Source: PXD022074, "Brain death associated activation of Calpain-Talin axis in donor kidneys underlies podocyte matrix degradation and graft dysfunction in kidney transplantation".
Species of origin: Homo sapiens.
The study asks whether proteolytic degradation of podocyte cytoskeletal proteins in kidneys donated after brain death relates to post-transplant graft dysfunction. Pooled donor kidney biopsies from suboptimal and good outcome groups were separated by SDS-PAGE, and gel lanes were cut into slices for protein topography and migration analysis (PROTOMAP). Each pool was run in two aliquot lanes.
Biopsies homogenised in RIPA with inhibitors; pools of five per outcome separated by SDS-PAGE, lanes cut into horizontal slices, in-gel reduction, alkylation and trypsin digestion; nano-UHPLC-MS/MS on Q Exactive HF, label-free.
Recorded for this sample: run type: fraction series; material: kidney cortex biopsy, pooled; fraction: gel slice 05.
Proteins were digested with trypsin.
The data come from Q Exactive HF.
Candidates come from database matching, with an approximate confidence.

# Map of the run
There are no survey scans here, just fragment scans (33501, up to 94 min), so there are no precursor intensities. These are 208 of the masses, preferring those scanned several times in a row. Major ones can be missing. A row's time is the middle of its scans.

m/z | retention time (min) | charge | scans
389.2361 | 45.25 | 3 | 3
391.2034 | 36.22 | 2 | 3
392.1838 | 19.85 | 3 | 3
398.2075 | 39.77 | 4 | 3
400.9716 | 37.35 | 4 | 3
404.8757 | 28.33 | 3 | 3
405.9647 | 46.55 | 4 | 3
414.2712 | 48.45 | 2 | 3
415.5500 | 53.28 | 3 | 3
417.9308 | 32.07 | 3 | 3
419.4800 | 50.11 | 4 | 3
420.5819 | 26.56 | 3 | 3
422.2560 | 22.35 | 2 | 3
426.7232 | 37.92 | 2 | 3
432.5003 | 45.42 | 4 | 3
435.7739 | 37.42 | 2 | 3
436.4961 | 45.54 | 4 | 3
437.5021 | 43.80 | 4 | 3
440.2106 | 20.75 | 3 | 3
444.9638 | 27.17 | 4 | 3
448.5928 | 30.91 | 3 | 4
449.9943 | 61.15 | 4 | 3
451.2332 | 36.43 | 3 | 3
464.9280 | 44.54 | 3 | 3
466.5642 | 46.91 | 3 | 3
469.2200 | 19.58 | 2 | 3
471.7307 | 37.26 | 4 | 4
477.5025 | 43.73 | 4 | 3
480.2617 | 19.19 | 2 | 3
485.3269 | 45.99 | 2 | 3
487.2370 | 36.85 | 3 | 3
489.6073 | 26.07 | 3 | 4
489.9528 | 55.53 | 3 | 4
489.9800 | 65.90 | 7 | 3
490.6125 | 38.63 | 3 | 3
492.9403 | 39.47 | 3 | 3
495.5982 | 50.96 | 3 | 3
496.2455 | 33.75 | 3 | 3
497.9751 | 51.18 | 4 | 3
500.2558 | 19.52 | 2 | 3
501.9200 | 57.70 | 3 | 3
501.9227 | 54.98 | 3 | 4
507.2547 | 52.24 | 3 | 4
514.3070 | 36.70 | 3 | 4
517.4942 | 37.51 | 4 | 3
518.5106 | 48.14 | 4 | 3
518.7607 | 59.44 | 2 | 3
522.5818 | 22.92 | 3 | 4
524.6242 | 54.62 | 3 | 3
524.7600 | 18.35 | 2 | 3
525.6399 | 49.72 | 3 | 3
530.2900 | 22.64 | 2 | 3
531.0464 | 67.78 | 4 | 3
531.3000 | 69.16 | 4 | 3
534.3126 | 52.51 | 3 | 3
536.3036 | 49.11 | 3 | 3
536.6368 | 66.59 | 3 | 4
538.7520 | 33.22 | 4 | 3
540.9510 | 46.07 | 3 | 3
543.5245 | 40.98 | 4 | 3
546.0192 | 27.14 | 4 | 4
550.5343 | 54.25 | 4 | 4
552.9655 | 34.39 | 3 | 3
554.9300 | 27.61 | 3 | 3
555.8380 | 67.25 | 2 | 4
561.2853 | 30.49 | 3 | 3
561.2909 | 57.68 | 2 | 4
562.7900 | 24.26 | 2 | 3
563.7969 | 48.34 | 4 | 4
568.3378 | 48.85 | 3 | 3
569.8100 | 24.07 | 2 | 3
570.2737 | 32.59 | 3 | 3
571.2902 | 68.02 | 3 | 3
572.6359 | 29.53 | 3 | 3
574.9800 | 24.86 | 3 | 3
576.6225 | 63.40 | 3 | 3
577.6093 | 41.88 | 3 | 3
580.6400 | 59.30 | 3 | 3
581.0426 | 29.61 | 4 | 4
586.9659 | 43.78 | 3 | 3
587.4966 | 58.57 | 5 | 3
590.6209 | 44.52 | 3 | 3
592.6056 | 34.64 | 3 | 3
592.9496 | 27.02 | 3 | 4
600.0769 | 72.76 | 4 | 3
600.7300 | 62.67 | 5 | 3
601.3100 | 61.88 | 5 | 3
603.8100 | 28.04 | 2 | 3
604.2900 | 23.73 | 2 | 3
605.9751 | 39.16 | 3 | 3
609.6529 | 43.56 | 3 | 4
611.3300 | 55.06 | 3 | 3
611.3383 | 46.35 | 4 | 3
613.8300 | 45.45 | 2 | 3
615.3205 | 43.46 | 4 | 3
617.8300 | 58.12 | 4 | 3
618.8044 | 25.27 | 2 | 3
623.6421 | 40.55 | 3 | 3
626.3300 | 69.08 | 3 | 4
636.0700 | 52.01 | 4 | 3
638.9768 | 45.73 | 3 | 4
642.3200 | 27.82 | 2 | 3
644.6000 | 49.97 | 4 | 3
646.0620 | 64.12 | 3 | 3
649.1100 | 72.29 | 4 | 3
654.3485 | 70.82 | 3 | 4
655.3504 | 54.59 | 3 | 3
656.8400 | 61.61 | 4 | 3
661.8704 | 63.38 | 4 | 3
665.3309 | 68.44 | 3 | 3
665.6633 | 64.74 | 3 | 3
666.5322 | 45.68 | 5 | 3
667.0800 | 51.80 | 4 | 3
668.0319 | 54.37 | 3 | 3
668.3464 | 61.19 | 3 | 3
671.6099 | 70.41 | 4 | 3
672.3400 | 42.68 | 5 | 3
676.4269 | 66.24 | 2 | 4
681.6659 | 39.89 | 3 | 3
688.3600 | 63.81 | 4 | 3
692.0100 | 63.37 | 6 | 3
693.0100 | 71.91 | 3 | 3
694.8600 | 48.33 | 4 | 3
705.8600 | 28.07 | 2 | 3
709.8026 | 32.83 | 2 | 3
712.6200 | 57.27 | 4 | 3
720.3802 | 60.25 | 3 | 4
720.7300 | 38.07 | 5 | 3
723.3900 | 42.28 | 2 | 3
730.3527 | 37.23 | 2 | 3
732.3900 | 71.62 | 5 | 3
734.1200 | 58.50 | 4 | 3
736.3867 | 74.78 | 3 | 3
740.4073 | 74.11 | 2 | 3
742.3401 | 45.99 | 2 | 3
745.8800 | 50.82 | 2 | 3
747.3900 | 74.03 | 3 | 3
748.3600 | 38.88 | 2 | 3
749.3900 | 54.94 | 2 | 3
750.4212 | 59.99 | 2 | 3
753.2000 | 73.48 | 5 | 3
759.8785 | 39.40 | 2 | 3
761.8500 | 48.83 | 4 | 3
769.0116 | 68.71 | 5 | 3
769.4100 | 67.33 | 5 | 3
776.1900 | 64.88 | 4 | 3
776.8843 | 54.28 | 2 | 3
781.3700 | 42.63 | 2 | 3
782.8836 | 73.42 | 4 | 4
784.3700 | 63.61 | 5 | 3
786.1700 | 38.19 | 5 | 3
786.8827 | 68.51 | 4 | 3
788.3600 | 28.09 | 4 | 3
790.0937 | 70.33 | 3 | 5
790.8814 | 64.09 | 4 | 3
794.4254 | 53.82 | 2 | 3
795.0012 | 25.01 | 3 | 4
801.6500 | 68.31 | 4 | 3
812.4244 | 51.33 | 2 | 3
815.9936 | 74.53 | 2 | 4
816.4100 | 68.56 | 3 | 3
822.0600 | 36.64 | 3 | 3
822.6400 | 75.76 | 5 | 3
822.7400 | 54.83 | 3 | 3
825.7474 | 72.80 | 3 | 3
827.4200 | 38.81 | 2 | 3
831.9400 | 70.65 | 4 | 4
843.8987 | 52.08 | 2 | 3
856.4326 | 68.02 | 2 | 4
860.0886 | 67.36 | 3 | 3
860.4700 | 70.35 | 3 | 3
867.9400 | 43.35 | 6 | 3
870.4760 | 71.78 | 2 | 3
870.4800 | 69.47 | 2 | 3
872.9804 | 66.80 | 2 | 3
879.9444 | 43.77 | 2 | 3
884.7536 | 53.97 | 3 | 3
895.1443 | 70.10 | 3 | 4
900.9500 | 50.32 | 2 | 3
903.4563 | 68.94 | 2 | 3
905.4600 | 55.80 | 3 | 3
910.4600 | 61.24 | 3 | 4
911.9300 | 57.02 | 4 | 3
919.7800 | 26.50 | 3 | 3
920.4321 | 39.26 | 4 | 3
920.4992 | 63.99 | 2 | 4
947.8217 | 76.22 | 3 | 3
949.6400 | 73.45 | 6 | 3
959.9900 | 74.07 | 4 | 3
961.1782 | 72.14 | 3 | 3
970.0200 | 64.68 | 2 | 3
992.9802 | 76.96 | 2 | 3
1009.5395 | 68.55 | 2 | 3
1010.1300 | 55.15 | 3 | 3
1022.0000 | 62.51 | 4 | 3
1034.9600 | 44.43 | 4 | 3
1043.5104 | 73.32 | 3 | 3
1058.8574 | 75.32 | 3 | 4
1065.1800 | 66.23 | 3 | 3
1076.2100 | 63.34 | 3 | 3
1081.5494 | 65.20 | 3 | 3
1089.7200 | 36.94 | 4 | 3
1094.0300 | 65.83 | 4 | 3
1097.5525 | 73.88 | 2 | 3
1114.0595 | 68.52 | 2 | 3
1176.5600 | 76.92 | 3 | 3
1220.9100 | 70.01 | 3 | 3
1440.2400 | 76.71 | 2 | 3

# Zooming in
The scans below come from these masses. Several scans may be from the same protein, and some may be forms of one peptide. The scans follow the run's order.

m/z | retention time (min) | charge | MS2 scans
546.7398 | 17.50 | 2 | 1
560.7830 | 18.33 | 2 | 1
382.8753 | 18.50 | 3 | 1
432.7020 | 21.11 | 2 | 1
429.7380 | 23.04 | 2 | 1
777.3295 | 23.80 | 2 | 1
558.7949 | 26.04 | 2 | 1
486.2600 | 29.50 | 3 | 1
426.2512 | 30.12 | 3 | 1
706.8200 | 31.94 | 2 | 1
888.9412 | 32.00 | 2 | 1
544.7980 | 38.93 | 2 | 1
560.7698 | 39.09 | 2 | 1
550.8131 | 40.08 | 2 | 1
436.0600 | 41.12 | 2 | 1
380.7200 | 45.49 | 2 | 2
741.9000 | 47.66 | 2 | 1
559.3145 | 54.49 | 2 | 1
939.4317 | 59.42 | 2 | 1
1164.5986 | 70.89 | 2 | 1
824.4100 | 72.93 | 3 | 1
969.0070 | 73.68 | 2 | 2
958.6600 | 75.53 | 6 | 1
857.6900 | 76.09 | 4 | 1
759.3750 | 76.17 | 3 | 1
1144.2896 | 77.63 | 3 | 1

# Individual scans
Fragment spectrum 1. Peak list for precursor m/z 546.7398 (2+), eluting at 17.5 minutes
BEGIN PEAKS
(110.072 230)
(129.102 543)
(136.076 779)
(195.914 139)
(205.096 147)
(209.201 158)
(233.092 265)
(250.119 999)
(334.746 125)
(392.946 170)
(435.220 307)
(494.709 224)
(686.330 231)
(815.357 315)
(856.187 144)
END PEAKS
Assignment: NYENHSSGGK (90%)
Fragment matches: 250.119: a2 | 136.076: immonium Y | 129.102: y1-H2O | 815.357: y8 | 435.220: y5 | 686.330: y7 | 110.072: immonium H

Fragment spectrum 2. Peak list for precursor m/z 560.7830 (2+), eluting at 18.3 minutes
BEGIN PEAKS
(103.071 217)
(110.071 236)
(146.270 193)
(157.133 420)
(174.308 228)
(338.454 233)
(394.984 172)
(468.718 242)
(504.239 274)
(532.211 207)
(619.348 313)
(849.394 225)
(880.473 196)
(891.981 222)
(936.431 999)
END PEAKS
Assignment: LASDDTQKSR (90%)
Fragment matches: 936.431: y8 | 157.133: a2 | 619.348: y5 | 504.239: y9^2 | 468.718: y8^2 | 849.394: y7

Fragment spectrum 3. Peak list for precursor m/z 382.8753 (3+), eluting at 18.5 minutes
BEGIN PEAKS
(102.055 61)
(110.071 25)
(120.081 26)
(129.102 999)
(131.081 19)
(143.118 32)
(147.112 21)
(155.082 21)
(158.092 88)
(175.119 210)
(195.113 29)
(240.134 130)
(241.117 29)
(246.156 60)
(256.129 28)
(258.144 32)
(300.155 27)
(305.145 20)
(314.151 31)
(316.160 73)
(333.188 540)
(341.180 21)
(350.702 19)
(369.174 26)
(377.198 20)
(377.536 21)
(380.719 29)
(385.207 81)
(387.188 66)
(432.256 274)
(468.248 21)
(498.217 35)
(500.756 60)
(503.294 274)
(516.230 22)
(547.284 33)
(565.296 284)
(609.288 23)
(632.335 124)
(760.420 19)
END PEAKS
Assignment: KEEKEAVSAR (99%)
Fragment matches: 333.188: y3 | 503.294: y5 | 432.256: y4 | 175.119: y1 | 240.134: b2-H2O | 632.335: y6 | 158.092: y1-NH3 | 316.160: y3-NH3 | 387.188: b3 | 102.055: immonium E | 500.756: y9-H2O^2 | 246.156: y2 | 258.144: b2 | 314.151: b5-NH3^2 | 241.117: b2-NH3 | 380.719: y7^2 | 300.155: int(EAV) | 369.174: b3-H2O | 516.230: int(EEKE) | 377.536: precursor-NH3^3 M+1 | 377.198: precursor-NH3^3

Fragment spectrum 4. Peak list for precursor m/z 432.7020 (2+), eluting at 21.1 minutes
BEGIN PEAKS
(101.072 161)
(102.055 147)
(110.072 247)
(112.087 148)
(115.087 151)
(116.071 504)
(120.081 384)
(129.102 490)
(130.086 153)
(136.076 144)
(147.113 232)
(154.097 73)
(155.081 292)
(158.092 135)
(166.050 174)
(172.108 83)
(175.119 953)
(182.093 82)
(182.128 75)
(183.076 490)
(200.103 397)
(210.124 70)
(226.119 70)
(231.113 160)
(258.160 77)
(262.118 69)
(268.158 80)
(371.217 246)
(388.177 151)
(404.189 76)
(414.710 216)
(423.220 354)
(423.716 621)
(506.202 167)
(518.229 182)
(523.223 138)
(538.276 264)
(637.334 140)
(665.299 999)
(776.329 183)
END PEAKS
Assignment: AQFNNDR (95%)
Fragment matches: 665.299: y5 | 175.119: y1 | 183.076: b2-NH3 | 200.103: b2 | 120.081: immonium F | 776.329: y6-NH3 | 518.229: y4 | 101.072: immonium Q | 388.177: y6-H2O^2 | 112.087: immonium R-NH3 | 158.092: y1-NH3 | 172.108: a2 | 182.093: b2-H2O | 404.189: y3 | 262.118: int(FN)

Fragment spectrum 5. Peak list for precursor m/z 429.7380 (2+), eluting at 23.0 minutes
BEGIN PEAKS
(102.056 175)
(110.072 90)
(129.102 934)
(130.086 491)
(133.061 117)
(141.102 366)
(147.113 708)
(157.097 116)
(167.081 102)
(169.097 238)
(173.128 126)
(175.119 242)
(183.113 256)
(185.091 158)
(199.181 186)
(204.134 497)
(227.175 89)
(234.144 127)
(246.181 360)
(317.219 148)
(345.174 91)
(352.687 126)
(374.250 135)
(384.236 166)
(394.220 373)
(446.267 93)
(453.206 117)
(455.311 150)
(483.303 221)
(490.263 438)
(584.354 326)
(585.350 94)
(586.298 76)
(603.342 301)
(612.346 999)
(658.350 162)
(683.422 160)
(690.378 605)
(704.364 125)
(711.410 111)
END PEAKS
Assignment: APSLGAQSK (99%)
Fragment matches: 129.102: y1-H2O | 147.113: y1 | 690.378: y7 | 130.086: y1-NH3 | 490.263: y5 | 394.220: y8^2 | 141.102: a2 | 603.342: y6 | 169.097: b2 | 234.144: y2 | 345.174: y3-NH3

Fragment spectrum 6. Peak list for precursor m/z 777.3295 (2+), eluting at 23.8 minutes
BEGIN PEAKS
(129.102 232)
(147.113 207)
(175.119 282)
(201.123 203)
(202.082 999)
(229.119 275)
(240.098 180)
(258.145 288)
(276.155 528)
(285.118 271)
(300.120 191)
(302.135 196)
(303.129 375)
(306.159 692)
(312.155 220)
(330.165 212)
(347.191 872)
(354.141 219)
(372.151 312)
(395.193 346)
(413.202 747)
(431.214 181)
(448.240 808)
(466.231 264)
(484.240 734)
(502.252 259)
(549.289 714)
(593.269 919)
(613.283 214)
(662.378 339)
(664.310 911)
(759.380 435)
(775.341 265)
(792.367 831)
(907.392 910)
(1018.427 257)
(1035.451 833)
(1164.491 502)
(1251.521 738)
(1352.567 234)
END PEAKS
Assignment: SNTSEQDQAGTEMR (99%)
Fragment matches: 202.082: b2 | 593.269: y5 | 664.310: y6 | 907.392: y8 | 1035.451: y9 | 792.367: y7 | 1251.521: y11 | 306.159: y2 | 1164.491: y10 | 303.129: b3 | 372.151: b4-H2O | 175.119: y1 | 285.118: b3-H2O | 775.341: y7-NH3 | 1352.567: y12

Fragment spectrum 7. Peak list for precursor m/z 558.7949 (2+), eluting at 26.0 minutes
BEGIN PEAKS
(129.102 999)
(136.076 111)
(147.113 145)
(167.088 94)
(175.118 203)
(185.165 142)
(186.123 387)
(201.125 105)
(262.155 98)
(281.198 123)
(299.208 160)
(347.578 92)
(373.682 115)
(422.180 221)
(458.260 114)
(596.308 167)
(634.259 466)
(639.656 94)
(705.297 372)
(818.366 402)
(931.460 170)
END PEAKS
Assignment: GKLLAPDC(+57.02)SR (99%)
Fragment matches: 634.259: y5 | 186.123: b2 | 705.297: y6 | 422.180: y3 | 175.118: y1 | 931.460: y8 | 299.208: b3 | 281.198: b3-H2O

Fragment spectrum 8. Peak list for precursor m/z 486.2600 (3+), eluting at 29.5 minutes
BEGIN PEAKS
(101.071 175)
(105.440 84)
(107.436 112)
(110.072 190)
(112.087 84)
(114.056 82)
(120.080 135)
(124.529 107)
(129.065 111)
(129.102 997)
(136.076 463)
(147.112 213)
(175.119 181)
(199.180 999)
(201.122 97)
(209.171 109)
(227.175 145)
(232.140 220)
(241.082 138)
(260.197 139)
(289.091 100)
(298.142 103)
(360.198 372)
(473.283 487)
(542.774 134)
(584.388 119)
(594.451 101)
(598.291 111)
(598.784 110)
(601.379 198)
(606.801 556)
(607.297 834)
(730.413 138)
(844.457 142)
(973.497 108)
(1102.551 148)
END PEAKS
Assignment: LLQEENEKLQGR (90%)
Fragment matches: 199.180: a2 | 607.297: y10-NH3^2 | 606.801: y10-H2O^2 | 473.283: y4 | 360.198: y3 | 232.140: y2 | 601.379: y5 | 175.119: y1 | 101.071: immonium Q | 1102.551: y9 | 227.175: b2 | 844.457: y7 | 730.413: y6 | 542.774: y9-H2O^2 | 973.497: y8 | 112.087: immonium R-NH3

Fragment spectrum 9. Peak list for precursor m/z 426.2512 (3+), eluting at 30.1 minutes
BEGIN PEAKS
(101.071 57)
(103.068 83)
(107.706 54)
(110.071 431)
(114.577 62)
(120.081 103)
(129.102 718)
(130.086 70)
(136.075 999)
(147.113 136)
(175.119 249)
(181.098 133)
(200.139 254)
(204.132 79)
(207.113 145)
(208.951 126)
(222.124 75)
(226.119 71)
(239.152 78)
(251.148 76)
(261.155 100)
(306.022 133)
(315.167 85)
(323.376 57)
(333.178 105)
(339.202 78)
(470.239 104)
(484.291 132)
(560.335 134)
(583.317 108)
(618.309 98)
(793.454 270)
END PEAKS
Assignment: NLKQPLLHEGK (99%)
Fragment matches: 129.102: y1-H2O | 110.071: immonium H | 793.454: y7 | 200.139: a2 | 147.113: y1 | 484.291: b4 | 583.317: y5 | 333.178: y3 | 470.239: y4 | 315.167: y3-H2O | 204.132: y2 | 339.202: b3-NH3 | 130.086: y1-NH3 | 101.071: immonium Q

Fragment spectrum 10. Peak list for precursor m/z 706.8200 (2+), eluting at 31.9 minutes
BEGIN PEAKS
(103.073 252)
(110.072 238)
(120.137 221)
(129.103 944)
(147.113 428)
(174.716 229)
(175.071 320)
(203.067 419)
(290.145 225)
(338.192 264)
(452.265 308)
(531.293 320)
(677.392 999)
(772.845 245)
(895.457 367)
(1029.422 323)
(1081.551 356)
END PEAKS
Assignment: SDEGESMPTFGKK (90%)
Fragment matches: 677.392: y6 | 129.103: y1-H2O | 147.113: y1 | 203.067: b2 | 895.457: y8 | 1081.551: y10 | 531.293: int(PTFGK) | 175.071: a2

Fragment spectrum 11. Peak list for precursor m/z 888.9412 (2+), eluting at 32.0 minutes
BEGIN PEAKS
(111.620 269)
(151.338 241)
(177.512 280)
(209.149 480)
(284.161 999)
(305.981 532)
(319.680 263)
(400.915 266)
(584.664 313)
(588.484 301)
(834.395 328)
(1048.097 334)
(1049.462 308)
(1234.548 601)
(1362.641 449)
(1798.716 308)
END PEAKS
Assignment: ISTLQANSQTQDESVR (60%)
Fragment matches: 284.161: b3-H2O | 1234.548: y11 | 1362.641: y12 | 834.395: y7

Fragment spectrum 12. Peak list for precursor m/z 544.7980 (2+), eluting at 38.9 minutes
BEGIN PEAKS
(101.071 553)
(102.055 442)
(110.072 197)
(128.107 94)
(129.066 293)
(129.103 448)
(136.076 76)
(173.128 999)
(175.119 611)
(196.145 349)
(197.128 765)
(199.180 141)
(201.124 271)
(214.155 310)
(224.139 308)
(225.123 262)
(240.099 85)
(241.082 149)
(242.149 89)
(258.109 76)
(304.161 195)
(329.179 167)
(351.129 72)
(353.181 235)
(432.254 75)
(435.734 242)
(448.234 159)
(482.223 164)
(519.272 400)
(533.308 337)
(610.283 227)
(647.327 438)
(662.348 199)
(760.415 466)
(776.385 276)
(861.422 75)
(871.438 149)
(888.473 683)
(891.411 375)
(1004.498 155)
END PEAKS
Assignment: TVQLQALC(+57.02)R (99%)
Fragment matches: 173.128: a2 | 888.473: y7 | 175.119: y1 | 101.071: immonium Q | 760.415: y6 | 647.327: y5 | 519.272: y4 | 201.124: b2 | 329.179: b3 | 448.234: y3 | 871.438: y7-NH3

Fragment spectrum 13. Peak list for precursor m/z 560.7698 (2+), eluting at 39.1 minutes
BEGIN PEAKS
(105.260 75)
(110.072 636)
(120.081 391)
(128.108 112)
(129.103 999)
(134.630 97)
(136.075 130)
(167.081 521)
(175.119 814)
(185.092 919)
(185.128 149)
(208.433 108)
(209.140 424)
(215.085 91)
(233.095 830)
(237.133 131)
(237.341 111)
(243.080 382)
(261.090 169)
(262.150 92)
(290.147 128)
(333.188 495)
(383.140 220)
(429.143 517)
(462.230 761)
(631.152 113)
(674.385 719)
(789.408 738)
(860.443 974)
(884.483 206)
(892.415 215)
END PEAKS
Assignment: EMADIVEASR (99%)
Fragment matches: 860.443: y8 | 233.095: a2 | 175.119: y1 | 462.230: y4 | 789.408: y7 | 674.385: y6 | 429.143: b4-H2O | 333.188: y3 | 243.080: b2-H2O | 261.090: b2 | 262.150: y2

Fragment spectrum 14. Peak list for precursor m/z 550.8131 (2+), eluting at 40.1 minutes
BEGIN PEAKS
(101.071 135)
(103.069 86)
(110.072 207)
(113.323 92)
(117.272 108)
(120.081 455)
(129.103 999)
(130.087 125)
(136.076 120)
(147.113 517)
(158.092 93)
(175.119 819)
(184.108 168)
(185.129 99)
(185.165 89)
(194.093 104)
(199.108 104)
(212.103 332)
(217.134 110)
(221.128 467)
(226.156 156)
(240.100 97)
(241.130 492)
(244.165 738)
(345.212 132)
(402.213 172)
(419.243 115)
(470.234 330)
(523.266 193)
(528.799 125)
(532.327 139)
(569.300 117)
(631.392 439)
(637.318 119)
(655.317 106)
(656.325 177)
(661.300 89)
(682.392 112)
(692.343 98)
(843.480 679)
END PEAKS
Assignment: TRPDVLPFR (99%)
Fragment matches: 175.119: y1 | 843.480: y7 | 241.130: b2-NH3 | 120.081: immonium F | 631.392: y5 | 470.234: b4 | 402.213: y3-NH3 | 532.327: y4 | 569.300: b5 | 419.243: y3 | 682.392: b6 | 158.092: y1-NH3

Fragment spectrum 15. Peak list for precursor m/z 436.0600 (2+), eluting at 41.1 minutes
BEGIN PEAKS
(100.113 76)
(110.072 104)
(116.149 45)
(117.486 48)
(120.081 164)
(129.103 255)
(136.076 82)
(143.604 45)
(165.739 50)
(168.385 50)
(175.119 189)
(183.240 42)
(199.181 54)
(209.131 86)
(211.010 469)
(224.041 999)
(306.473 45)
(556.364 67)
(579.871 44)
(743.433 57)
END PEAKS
Assignment: unidentified

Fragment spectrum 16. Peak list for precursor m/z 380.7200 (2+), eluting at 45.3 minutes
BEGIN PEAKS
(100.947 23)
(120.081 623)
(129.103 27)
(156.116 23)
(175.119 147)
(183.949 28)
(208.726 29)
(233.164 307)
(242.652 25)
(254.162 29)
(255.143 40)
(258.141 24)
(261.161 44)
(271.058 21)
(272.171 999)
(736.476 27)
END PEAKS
Assignment: KEAVSAR (90%)
Fragment matches: 175.119: y1 | 258.141: b2

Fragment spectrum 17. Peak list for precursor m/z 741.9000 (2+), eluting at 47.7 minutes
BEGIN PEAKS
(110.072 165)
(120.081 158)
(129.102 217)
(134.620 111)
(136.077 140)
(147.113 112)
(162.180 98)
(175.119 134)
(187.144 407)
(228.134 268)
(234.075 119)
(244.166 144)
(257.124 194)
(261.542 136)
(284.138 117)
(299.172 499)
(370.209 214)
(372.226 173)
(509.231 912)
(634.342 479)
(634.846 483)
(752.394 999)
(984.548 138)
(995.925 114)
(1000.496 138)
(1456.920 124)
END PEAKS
Assignment: INAAIFTPPAQDPK (98%)
Fragment matches: 752.394: y7 | 299.172: b3 | 228.134: b2 | 129.102: y1-H2O | 370.209: b4 | 257.124: int(NAA) | 120.081: immonium F | 244.166: y2 | 147.113: y1

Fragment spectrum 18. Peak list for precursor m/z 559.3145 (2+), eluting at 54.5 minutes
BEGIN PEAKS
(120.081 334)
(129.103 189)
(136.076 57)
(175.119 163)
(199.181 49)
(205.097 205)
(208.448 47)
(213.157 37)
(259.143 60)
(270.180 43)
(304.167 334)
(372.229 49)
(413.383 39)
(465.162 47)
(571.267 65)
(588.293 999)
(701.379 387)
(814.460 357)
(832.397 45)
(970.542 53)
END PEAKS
Assignment: FGVLLPNAMR (99%)
Fragment matches: 588.293: y5 | 701.379: y6 | 814.460: y7 | 120.081: immonium F | 304.167: b3 | 205.097: b2 | 175.119: y1 | 571.267: y5-NH3 | 970.542: y9 | 270.180: int(GVL)

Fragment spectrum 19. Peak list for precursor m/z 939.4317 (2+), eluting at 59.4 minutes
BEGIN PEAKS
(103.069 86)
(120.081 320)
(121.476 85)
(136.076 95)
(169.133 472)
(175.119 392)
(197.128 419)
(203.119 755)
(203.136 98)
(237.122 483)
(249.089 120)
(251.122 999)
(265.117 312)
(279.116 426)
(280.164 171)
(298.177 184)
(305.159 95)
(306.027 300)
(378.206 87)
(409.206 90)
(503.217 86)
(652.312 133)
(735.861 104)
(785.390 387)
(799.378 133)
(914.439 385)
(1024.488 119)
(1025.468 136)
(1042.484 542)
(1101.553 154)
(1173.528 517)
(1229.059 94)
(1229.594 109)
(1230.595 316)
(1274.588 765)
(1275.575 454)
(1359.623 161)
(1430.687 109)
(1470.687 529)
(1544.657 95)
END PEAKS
Assignment: FMEPVTMQESGTFAFR (99%)
Fragment matches: 251.122: a2 | 1274.588: y11 | 1042.484: y9 | 1470.687: y13 | 1173.528: y10 | 169.133: int(PV-CO) | 279.116: b2 | 197.128: int(PV) | 175.119: y1 | 785.390: y7 | 914.439: y8 | 120.081: immonium F | 298.177: int(PVT) | 280.164: int(PVT-H2O) | 1025.468: y9-NH3 | 1024.488: y9-H2O | 735.861: y13^2 | 305.159: y2-NH3

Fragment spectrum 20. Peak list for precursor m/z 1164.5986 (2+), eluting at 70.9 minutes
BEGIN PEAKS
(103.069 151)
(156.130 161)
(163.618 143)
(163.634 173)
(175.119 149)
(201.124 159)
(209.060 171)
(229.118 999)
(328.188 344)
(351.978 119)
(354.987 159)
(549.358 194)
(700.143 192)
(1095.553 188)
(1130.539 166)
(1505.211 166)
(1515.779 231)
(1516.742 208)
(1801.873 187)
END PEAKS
Assignment: DLVLSGDLGSLYAMTQDKVFR (90%)
Fragment matches: 229.118: b2 | 328.188: b3 | 1515.779: y13 | 549.358: y4 | 1095.553: y9 | 201.124: a2 | 175.119: y1

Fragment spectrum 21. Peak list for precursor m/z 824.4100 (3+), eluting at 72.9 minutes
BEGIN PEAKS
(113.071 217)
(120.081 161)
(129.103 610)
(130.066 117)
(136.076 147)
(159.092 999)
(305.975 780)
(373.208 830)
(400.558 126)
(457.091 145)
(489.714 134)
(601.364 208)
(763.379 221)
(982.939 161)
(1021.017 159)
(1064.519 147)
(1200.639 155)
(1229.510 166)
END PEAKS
Assignment: GVWSGEYSFEKEEELVELLAR at M+1 (60%)
Fragment matches: 159.092: immonium W | 129.103: a2 | 601.364: y5 | 120.081: immonium F | 1021.017: y17^2 | 1200.639: y10 | 136.076: immonium Y | 1064.519: y18^2

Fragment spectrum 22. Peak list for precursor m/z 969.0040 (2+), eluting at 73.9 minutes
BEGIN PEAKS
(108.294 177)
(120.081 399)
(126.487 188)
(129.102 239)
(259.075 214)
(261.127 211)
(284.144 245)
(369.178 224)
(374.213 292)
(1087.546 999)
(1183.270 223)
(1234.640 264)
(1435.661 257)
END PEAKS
Assignment: M(+15.99)LLELSFPEVMGLATNR (90%)
Fragment matches: 1087.546: y10 | 120.081: immonium F | 374.213: b3 | 1234.640: y11 | 261.127: b2

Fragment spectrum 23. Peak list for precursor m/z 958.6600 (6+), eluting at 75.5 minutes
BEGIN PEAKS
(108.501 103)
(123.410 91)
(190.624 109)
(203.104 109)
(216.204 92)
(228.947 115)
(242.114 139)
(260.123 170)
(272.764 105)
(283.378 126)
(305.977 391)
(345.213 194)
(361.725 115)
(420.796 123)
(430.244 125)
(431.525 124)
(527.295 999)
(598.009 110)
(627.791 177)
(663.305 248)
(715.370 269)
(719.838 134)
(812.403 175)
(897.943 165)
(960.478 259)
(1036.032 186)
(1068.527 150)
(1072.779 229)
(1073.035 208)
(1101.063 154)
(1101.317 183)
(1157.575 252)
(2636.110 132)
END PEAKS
Assignment: no reliable match

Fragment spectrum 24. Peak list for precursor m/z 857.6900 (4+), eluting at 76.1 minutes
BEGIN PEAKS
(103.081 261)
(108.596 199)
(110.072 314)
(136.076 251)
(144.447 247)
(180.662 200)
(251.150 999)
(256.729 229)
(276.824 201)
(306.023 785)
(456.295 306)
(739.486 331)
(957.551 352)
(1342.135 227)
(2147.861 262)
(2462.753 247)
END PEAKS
Assignment: LHTLEEFSYEFFRAPEKDMVSMAVLPLAR at M+1 (60%)
Fragment matches: 251.150: b2 | 957.551: y9 | 739.486: y7 | 110.072: immonium H | 456.295: y4 | 136.076: immonium Y

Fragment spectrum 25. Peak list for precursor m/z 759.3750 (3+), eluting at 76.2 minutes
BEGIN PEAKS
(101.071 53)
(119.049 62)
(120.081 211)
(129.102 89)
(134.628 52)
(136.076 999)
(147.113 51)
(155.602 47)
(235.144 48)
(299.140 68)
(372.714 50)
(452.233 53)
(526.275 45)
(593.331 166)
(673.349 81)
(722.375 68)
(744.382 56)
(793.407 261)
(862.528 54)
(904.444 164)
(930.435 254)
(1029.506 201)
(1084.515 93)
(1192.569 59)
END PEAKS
Assignment: FGIAHFAGEVYYQAEGFLEK (99%)
Fragment matches: 136.076: immonium Y | 793.407: y7 | 930.435: b9 | 120.081: immonium F | 1029.506: b10 | 593.331: y5 | 904.444: y8-NH3 | 1084.515: y9 | 129.102: y1-H2O | 673.349: b6 | 722.375: y6 | 1192.569: b11 | 744.382: b7 | 452.233: y8-H2O^2 | 101.071: immonium Q | 147.113: y1 | 526.275: b5

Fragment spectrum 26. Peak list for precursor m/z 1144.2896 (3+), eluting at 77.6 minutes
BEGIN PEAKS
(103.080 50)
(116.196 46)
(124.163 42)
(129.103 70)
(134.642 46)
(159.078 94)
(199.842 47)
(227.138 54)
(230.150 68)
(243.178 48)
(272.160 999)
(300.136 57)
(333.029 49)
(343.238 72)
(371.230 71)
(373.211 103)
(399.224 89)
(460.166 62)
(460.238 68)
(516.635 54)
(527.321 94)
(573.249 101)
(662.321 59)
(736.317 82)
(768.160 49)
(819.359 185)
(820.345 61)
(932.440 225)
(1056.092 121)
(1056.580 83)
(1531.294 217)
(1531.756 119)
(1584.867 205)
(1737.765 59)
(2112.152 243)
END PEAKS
Assignment: TGLVPMAC(+57.02)LYTIPTVTKPSAQLLSLLAMSPEK (90%)
Fragment matches: 272.160: b3 | 1584.867: y15 | 1056.092: y20^2 | 373.211: y3 | 573.249: int(PMAC(+57.02)L) | 527.321: int(PTVTK) | 159.078: b2 | 399.224: int(PTVT) | 736.317: int(PMAC(+57.02)LY) | 371.230: b4 | 129.103: y1-H2O | 460.238: y4 | 230.150: int(TK) | 460.166: int(PMAC(+57.02)) | 662.321: y6 | 300.136: int(PMA)

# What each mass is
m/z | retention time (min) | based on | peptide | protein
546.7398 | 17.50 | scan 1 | NYENHSSGGK | CEMIP2
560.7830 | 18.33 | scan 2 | LASDDTQKSR | CGNL1
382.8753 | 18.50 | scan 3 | KEEKEAVSAR | CGNL1
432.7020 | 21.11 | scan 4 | AQFNNDR | MYO7B
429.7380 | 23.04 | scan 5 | APSLGAQSK | CGNL1
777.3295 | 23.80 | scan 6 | SNTSEQDQAGTEMR | CGNL1
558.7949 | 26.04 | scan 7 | GKLLAPDC(+57.02)SR | MYO7B
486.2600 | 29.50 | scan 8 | LLQEENEKLQGR | CGNL1
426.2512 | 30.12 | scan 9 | NLKQPLLHEGK | CGNL1
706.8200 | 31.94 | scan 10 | SDEGESMPTFGKK | CEMIP2
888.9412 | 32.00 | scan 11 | ISTLQANSQTQDESVR (uncertain) | FHOD3, if the peptide is right
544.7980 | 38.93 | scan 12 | TVQLQALC(+57.02)R | MYO7B
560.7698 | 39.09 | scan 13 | EMADIVEASR | CGNL1
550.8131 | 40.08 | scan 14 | TRPDVLPFR | CGNL1
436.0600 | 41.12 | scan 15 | unlabelled | -
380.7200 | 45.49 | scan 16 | KEAVSAR | CGNL1 (or a close relative)
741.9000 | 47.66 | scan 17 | INAAIFTPPAQDPK | MYO7B
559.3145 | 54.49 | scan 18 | FGVLLPNAMR | MYO7B
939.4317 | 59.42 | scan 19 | FMEPVTMQESGTFAFR | PLXNB2
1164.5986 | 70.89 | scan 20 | DLVLSGDLGSLYAMTQDKVFR | PLXNB2
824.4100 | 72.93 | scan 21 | GVWSGEYSFEKEEELVELLAR at M+1 (uncertain) | MYO7B, if the peptide is right
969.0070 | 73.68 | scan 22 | M(+15.99)LLELSFPEVMGLATNR | MYO7B
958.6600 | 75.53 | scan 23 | unlabelled | -
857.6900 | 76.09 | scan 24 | LHTLEEFSYEFFRAPEKDMVSMAVLPLAR at M+1 (uncertain) | MYO7B, if the peptide is right
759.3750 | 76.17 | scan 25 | FGIAHFAGEVYYQAEGFLEK | MYO7B
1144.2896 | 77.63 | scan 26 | TGLVPMAC(+57.02)LYTIPTVTKPSAQLLSLLAMSPEK | MYO7B

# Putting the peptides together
- Scans 1 and 10: 2 peptides of Cell surface hyaluronidase CEMIP2 (CEMIP2, Q9UHN6). These scans cover residues 208-220 and 367-376 of its 1383 residues.
- Scans 2, 3, 5, 6, 8, 9, 13, 14 and 16: 9 peptides of Cingulin-like protein 1 (CGNL1, Q0VF96). These scans cover residues 21-30, 116-126, 271-279, 484-492, 810-823, 826-837, 885-894 and 956-965 of its 1302 residues. 1 of the peptides could also come from a close relative.
- Scans 4, 7, 12, 17, 18, 22, 25 and 26: 8 peptides of Unconventional myosin-VIIb (MYO7B, Q6PIF6). These scans cover residues 414-427, 549-568, 704-713, 836-844, 1445-1461, 1554-1585, 1760-1769 and 1941-1947 of its 2116 residues. Scans 21 and 24 may belong here too.
- Scans 19 and 20: 2 peptides of Plexin-B2 (PLXNB2, O15031). These scans cover residues 443-463 and 709-724 of its 1838 residues.